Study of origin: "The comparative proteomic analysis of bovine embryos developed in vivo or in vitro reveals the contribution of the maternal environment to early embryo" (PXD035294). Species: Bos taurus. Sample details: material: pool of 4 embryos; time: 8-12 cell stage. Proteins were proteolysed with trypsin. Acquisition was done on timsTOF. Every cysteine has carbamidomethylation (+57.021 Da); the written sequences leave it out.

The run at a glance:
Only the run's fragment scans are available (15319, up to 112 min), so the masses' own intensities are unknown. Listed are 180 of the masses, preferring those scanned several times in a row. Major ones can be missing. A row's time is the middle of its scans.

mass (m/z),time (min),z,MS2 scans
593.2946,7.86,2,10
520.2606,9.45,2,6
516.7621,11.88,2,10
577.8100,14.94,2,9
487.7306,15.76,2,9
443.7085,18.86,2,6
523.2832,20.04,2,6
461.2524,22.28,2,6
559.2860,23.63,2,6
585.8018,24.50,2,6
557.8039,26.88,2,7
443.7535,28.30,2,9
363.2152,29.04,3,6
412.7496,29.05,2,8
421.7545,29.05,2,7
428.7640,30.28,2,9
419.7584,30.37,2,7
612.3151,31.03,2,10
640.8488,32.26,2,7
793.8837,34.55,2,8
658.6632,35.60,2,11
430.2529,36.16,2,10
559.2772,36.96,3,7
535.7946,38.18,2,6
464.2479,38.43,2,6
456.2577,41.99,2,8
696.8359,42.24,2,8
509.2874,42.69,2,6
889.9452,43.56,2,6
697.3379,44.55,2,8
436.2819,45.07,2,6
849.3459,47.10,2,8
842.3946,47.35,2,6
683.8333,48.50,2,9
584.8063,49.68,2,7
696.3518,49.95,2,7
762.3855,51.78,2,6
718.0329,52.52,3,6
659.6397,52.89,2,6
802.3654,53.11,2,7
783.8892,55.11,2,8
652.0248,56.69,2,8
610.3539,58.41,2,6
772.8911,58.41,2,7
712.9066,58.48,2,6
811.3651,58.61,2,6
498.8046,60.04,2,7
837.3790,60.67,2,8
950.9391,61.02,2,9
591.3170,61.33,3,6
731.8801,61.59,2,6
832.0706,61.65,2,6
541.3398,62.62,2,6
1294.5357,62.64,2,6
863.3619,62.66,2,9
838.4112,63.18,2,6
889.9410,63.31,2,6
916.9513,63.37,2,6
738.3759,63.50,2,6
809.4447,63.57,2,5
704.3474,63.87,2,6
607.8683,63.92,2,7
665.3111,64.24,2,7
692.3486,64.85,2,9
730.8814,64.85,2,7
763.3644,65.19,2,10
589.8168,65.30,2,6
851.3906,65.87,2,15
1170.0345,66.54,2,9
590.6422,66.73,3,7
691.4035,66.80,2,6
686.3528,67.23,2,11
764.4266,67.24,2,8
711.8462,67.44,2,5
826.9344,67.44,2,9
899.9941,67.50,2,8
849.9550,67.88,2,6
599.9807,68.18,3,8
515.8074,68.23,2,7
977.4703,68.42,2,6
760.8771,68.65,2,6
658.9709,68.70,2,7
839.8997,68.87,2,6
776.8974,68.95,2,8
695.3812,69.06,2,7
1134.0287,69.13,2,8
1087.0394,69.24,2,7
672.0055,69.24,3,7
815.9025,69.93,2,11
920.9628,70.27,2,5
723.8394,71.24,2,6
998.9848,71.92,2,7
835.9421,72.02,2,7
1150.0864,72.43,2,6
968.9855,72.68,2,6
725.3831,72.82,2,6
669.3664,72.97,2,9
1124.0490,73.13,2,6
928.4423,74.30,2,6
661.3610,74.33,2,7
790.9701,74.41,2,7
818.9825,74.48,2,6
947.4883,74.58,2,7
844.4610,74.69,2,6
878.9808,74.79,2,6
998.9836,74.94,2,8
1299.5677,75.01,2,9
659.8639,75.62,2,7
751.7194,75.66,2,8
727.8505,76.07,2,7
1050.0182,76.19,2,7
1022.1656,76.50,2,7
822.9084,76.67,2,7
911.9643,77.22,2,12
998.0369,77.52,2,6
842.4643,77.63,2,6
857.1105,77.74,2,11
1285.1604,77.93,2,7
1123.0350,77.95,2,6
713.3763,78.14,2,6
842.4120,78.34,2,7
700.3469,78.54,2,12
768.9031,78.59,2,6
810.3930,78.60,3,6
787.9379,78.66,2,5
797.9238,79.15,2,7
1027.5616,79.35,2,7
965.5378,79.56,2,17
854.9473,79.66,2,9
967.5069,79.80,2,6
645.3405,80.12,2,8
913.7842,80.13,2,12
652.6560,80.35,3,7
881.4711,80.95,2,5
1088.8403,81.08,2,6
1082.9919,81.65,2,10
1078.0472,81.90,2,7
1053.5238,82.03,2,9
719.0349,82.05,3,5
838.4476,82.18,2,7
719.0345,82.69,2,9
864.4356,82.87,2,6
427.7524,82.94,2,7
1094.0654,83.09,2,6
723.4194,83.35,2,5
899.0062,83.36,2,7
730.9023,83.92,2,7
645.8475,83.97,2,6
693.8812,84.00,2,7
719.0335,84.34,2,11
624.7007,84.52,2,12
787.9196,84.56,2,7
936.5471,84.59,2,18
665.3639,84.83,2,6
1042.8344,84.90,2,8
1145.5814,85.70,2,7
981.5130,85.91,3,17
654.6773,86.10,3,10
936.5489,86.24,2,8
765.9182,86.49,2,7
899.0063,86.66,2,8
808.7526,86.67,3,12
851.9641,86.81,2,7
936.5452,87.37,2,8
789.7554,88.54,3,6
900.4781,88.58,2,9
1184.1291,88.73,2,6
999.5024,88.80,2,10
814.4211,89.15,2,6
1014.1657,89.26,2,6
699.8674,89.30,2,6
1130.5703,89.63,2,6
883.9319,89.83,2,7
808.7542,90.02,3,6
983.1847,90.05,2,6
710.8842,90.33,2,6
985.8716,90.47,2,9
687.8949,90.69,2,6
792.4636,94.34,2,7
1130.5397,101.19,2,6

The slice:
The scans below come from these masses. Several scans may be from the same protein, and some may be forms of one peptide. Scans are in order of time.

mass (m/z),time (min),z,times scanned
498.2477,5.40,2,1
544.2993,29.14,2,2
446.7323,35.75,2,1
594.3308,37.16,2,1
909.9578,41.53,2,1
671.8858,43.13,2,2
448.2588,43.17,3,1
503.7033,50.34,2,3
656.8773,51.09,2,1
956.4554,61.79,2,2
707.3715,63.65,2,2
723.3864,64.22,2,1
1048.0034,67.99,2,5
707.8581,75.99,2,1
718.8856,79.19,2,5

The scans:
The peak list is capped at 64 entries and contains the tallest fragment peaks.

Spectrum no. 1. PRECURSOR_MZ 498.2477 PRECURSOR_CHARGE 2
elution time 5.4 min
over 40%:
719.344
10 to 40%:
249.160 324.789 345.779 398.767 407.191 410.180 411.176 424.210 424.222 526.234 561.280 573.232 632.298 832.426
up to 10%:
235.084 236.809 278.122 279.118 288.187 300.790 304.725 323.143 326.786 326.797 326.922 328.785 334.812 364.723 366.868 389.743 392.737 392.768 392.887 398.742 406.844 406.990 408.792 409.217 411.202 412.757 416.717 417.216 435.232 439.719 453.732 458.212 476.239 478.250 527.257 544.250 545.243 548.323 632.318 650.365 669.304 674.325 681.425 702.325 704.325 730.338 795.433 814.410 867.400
Proposed peptides:
  YLSAHNYK 99%
From: Transmembrane protein 63B (TMEM63B, A0AAA9TDC3)
Matched peaks:
424.222  y3
561.280  y4
632.318  y5
719.344  y6
832.426  y7
416.717  y7++
435.232  b4
407.191  y3-NH3
544.250  y4-NH3
702.325  y6-NH3
814.410  y7-H2O
417.216  b4-H2O
669.304  b6-NH3
249.160  a2
409.217  internal LSAH
410.180  internal SAHN

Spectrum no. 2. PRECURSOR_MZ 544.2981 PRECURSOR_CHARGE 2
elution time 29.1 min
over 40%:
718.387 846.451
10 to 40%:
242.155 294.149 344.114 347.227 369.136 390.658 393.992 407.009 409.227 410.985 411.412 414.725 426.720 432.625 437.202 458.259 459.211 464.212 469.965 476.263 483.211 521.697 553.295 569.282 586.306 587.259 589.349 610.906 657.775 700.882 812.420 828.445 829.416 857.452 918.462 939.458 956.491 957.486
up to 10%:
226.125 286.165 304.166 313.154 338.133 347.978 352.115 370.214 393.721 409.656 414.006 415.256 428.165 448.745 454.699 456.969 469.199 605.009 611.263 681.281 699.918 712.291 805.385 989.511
Proposed peptides:
  LQQEIESLK 99%
From: Coiled-coil domain-containing protein 93 (CCDC93, A0AAA9RRF6)
Matched peaks:
347.227  y3
476.263  y4
589.349  y5
718.387  y6
846.451  y7
370.214  b3
458.259  y4-H2O
828.445  y7-H2O
829.416  y7-NH3
414.725  y7-H2O++
956.491  y8-H2O
957.486  y8-NH3

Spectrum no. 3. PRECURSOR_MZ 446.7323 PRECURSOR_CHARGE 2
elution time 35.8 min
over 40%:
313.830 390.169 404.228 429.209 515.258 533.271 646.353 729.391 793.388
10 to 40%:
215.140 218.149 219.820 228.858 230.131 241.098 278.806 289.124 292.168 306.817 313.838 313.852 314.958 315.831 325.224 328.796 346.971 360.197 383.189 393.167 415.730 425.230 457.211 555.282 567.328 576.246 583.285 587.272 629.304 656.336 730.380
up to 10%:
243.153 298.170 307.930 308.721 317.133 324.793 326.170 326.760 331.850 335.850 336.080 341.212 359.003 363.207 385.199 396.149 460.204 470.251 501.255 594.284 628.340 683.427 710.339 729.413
Proposed peptides:
  VM[Oxidation]LEWAK 99%
From: NACHT, LRR and PYD domains-containing protein 9 (NLRP9, Q288C4)
Matched peaks:
218.149  y2
404.228  y3
533.271  y4
646.353  y5
793.388  y6
360.197  b3
515.258  y4-H2O
628.340  y5-H2O
729.391  y6-CH4SO
390.169  internal M[Oxidation]LE
429.209  internal LEW
576.246  internal M[Oxidation]LEW

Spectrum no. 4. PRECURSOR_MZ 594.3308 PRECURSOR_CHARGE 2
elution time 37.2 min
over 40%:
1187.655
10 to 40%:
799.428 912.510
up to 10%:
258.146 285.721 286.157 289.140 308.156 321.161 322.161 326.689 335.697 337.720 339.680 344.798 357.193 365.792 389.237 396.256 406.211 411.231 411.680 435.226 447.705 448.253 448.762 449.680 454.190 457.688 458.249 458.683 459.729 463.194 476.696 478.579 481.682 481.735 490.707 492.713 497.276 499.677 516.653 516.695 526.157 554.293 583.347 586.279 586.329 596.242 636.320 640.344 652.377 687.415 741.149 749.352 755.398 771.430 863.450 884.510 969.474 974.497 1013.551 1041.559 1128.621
Proposed peptides:
  REALLSELEK 99%
From: PIWIL3 (PIWIL3, E1B838)
Matched peaks:
389.237  y3
286.157  b2
357.193  b3
583.347  b5
335.697  b6++
799.428  b7
912.510  b8
1041.559  b9
258.146  y2-H2O
884.510  y8-H2O
1013.551  y9-H2O
652.377  b6-H2O
326.689  b6-H2O++
448.253  b8-NH3++
771.430  a7
1187.655  precursor

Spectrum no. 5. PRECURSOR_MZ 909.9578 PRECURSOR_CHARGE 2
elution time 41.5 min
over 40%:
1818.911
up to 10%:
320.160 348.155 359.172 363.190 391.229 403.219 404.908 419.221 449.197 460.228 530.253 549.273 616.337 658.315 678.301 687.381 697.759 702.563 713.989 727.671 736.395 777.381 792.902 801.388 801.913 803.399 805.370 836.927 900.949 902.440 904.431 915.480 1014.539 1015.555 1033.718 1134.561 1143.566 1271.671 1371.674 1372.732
Proposed peptides:
  FAEVTQEVEVARPTDK 99%
From: Kinesin-like protein (KIF23, A5D7N6)
Matched peaks:
363.190  y3
616.337  y5
687.381  y6
915.480  y8
1014.539  y9
1271.671  y11
1372.732  y12
736.395  y13++
348.155  b3
805.370  b7
904.431  b8
836.927  b15++
530.253  b5-H2O
658.315  b6-H2O
320.160  a3
777.381  a7
900.949  precursor-H2O++

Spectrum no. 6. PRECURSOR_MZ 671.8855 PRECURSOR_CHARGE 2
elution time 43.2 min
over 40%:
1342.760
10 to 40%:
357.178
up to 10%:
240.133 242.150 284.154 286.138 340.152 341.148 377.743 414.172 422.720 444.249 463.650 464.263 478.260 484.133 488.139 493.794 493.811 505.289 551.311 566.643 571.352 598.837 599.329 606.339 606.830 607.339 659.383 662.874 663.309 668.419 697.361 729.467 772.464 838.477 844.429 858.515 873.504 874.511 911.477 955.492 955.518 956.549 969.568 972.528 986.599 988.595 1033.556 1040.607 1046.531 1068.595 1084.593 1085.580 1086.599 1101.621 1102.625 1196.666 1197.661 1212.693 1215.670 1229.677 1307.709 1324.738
Proposed peptides:
  LQDLTLRDLQK 99%
From: Hypoxia up-regulated protein 1 (HYOU1, A0A3Q1MJM1)
Matched peaks:
659.383  y5
772.464  y6
873.504  y7
986.599  y8
493.811  y8++
1101.621  y9
551.311  y9++
1229.677  y10
242.150  b2
357.178  b3
955.518  b8
478.260  b8++
1068.595  b9
1196.666  b10
598.837  b10++
969.568  y8-NH3
1084.593  y9-NH3
606.339  y10-H2O++
606.830  y10-NH3++
340.152  b3-NH3
1040.607  a9
662.874  precursor-H2O++
1342.760  precursor
1102.625  y9 isotope
1197.661  b10 isotope

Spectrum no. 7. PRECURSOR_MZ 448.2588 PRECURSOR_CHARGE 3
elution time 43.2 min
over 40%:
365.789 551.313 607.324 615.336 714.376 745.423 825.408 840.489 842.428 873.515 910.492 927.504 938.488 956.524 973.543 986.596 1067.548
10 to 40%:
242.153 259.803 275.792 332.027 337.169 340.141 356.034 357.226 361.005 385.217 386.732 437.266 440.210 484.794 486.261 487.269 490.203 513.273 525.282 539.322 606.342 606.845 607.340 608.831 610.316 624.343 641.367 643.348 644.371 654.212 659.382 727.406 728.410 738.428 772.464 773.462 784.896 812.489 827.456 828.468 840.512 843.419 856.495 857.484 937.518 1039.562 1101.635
Same neutral mass as scan 6, at another charge and at about the same time. Shared peaks include that scan's b2, y5, y6, y7, y8, y9 and y9++.
Proposed peptides:
  LQDLTLRDLQK 99%
From: Hypoxia up-regulated protein 1 (HYOU1, A0A3Q1MJM1)
Matched peaks:
659.382  y5
772.464  y6
386.732  y6++
873.515  y7
437.266  y7++
986.596  y8
1101.635  y9
551.313  y9++
615.336  y10++
242.153  b2
840.489  b7
486.261  y4-NH3
641.367  y5-H2O
856.495  y7-NH3
484.794  y8-H2O++
606.342  y10-H2O++
937.518  b8-H2O
938.488  b8-NH3
385.217  internal LRD
513.273  internal RDLQ
606.845  y10-H2O++ isotope

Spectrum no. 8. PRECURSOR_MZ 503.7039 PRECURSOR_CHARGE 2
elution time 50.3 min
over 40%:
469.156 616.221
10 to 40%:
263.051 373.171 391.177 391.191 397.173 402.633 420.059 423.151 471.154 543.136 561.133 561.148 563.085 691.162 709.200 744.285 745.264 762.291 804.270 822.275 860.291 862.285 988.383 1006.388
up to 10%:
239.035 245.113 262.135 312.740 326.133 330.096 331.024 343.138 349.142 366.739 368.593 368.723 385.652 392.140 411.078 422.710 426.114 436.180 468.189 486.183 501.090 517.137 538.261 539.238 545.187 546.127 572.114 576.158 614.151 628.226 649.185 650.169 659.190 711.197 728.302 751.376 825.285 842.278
Proposed peptides:
  NEEGGEEDK 75%
From: Melanoma inhibitory activity protein 2 (Q0II72), if the peptide is right
Matched peaks:
616.221  b6
745.264  b7
860.291  b8
245.113  y2-NH3
373.171  y3-H2O
842.278  b8-H2O

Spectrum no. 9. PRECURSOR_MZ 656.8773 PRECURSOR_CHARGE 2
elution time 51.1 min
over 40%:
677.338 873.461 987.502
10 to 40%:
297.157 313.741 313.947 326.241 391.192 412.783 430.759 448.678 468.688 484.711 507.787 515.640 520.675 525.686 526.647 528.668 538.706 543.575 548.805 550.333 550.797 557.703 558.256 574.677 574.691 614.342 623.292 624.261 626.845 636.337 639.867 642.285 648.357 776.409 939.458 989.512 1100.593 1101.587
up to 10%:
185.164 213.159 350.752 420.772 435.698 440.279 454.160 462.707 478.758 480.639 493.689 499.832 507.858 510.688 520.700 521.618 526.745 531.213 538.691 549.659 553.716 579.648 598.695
Proposed peptides:
  VILNPVNTDLSK 90%
From: Kinesin family member 13B (KIF13B, A0A3Q1NM85)
Matched peaks:
677.338  y6
776.409  y7
873.461  y8
987.502  y9
1100.593  y10
550.797  y10++
213.159  b2
326.241  b3
440.279  b4
185.164  a2
648.357  precursor-NH3++

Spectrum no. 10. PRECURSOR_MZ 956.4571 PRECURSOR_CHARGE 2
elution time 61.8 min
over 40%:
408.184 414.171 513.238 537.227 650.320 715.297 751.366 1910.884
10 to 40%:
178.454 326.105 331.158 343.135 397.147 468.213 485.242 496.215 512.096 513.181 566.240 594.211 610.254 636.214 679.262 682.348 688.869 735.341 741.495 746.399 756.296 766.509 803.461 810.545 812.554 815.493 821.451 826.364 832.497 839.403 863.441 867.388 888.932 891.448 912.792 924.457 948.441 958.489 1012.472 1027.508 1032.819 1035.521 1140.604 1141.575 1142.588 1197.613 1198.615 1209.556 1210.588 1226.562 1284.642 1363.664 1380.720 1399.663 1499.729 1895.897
Proposed peptides:
  NNNAVDSGIYLTIEM[Oxidation]NK 99%
From: Calcium-transporting ATPase (ATP2B1, A0A3Q1ND98)
Matched peaks:
408.184  y3
537.227  y4
650.320  y5
751.366  y6
1027.508  y8
1140.604  y9
1197.613  y10
1284.642  y11
1399.663  y12
343.135  b3
414.171  b4
513.238  b5
715.297  b7
326.105  b3-NH3
397.147  b4-NH3
496.215  b5-NH3
610.254  b6-H2O
867.388  b9-H2O
485.242  a5
924.457  precursor-CH4SO++

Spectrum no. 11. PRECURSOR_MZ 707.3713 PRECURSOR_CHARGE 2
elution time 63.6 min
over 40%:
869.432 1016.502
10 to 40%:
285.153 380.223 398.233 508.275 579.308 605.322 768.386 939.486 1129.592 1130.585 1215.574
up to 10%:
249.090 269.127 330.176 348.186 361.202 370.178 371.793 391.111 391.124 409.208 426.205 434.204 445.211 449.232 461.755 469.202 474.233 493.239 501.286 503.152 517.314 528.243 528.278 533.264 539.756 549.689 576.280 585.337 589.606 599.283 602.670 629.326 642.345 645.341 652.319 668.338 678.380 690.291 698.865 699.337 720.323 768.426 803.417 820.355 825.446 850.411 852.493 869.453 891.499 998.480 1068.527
Proposed peptides:
  NGLLFTYGVTGSGK 99%
From: Kinesin-like protein (KIF23, A5D7N6)
Matched peaks:
348.186  y4
449.232  y5
605.322  y7
768.386  y8
869.432  y9
1016.502  y10
1129.592  y11
285.153  b3
398.233  b4
330.176  y4-H2O
998.480  y10-H2O
380.223  b4-H2O
528.278  b5-NH3
629.326  b6-NH3
698.865  precursor-NH3++
469.202  internal FTYG
Probably mixed in: TVM[Oxidation]ENFVAFVDK [z=2] - y4 508.275, y5 579.308, y6 678.380, y7 825.446, y8 939.486, y9 1068.527

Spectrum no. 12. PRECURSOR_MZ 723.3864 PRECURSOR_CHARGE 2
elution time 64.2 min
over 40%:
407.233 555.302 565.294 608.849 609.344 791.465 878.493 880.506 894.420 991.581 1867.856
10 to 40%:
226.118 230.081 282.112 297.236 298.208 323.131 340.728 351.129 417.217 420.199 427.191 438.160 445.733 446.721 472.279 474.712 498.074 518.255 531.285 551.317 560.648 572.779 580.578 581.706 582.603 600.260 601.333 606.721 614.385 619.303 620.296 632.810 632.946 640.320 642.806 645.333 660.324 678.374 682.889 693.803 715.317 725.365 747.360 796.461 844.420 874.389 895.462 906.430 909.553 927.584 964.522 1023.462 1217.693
Proposed peptides:
  NDPQLSLISAM[Oxidation]IK 99%
From: Signal transducing adaptor molecule (STAM, A0AAA9SD62)
Matched peaks:
407.233  y3
565.294  y5
678.374  y6
791.465  y7
878.493  y8
991.581  y9
608.849  y11++
230.081  b2
614.385  y6-CH4SO
927.584  y9-CH4SO
551.317  y10-H2O++
438.160  b4-NH3

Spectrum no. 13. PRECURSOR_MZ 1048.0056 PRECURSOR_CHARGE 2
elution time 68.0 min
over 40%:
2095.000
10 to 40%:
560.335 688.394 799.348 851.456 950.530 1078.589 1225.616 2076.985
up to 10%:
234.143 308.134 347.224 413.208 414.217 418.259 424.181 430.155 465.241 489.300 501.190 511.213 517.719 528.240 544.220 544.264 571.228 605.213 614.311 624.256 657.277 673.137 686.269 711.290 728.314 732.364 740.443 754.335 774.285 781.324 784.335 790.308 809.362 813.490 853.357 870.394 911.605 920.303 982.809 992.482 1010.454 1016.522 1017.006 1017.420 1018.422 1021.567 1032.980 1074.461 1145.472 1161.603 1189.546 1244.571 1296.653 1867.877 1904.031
Proposed peptides:
  NINADEAAAM[Oxidation]GAVYQAAALSK 99%
From: Hypoxia up-regulated protein 1 (HYOU1, A0A3Q1MJM1)
Matched peaks:
234.143  y2
347.224  y3
418.259  y4
489.300  y5
560.335  y6
688.394  y7
851.456  y8
950.530  y9
1021.567  y10
1078.589  y11
1225.616  y12
1296.653  y13
1867.877  y19
413.208  b4
528.240  b5
657.277  b6
728.314  b7
799.348  b8
870.394  b9
1017.420  b10
1074.461  b11
1145.472  b12
1244.571  b13
511.213  b5-NH3
711.290  b7-NH3
853.357  b9-NH3
1010.454  b11-CH4SO
2095.000  precursor
430.155  internal NADE
1018.422  b10 isotope

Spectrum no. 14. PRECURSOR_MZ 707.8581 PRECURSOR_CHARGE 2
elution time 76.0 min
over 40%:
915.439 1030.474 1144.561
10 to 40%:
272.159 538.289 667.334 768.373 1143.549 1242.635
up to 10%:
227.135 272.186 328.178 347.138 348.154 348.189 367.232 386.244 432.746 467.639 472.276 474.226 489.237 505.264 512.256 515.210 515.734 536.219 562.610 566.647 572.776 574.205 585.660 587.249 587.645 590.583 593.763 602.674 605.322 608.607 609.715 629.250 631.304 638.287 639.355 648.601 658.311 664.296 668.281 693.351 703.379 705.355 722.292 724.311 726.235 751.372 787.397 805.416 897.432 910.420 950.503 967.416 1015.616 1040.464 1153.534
Proposed peptides:
  TAVLDFTEDYLK 99%
From: Syntaxin-18 (STX18, A5PJR7)
Matched peaks:
538.289  y4
667.334  y5
768.373  y6
915.439  y7
1030.474  y8
515.734  y8++
1143.549  y9
1242.635  y10
272.159  b3
897.432  y7-H2O
367.232  b4-H2O
1144.561  y9 isotope

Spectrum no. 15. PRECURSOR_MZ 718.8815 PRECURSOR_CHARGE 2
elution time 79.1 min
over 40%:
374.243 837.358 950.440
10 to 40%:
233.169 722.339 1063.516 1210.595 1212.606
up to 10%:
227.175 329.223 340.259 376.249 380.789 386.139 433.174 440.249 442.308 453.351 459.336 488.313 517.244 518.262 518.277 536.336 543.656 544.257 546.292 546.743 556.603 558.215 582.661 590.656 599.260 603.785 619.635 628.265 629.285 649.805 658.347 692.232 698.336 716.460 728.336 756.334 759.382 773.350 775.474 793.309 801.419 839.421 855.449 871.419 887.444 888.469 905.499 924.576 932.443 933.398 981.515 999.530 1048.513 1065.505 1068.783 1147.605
Proposed peptides:
  ILFILDGM[Oxidation]EELK 99%
From: NACHT, LRR and PYD domains-containing protein 9 (NLRP9, Q288C4)
Matched peaks:
518.277  y4
722.339  y6
837.358  y7
950.440  y8
1063.516  y9
1210.595  y10
227.175  b2
374.243  b3
1048.513  b9
932.443  y8-H2O
933.398  y8-NH3
999.530  y9-CH4SO
433.174  internal LDGM[Oxidation]

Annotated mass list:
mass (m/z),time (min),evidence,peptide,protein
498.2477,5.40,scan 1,YLSAHNYK,TMEM63B
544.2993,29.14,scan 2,LQQEIESLK,CCDC93
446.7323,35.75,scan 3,VM[Oxidation]LEWAK,NLRP9
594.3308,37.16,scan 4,REALLSELEK,PIWIL3
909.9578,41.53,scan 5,FAEVTQEVEVARPTDK,KIF23
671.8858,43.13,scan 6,LQDLTLRDLQK,HYOU1
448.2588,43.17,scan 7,LQDLTLRDLQK,HYOU1
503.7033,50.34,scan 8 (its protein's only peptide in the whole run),NEEGGEEDK (uncertain),"Melanoma inhibitory activity protein 2 (Q0II72), if the peptide is right (rests on one peptide)"
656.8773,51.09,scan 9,VILNPVNTDLSK,KIF13B
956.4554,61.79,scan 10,NNNAVDSGIYLTIEM[Oxidation]NK,ATP2B1
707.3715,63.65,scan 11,NGLLFTYGVTGSGK,KIF23
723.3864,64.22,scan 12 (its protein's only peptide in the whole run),NDPQLSLISAM[Oxidation]IK,STAM (rests on one peptide)
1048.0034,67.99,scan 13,NINADEAAAM[Oxidation]GAVYQAAALSK,HYOU1
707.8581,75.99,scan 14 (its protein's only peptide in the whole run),TAVLDFTEDYLK,STX18 (rests on one peptide)
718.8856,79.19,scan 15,ILFILDGM[Oxidation]EELK,NLRP9

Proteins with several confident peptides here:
- Scans 3 and 15: 2 peptides of NACHT, LRR and PYD domains-containing protein 9 (NLRP9, Q288C4). These scans cover residues 169-175 and 227-238 of its 996 residues.
- Scans 5 and 11: 2 peptides of Kinesin-like protein (KIF23, A5D7N6). These scans cover residues 105-118 and 429-444 of its 952 residues.
- Scans 6, 7 and 13: 2 peptides of Hypoxia up-regulated protein 1 (HYOU1, A0A3Q1MJM1). These scans cover residues 455-475 and 770-780 of its 1049 residues.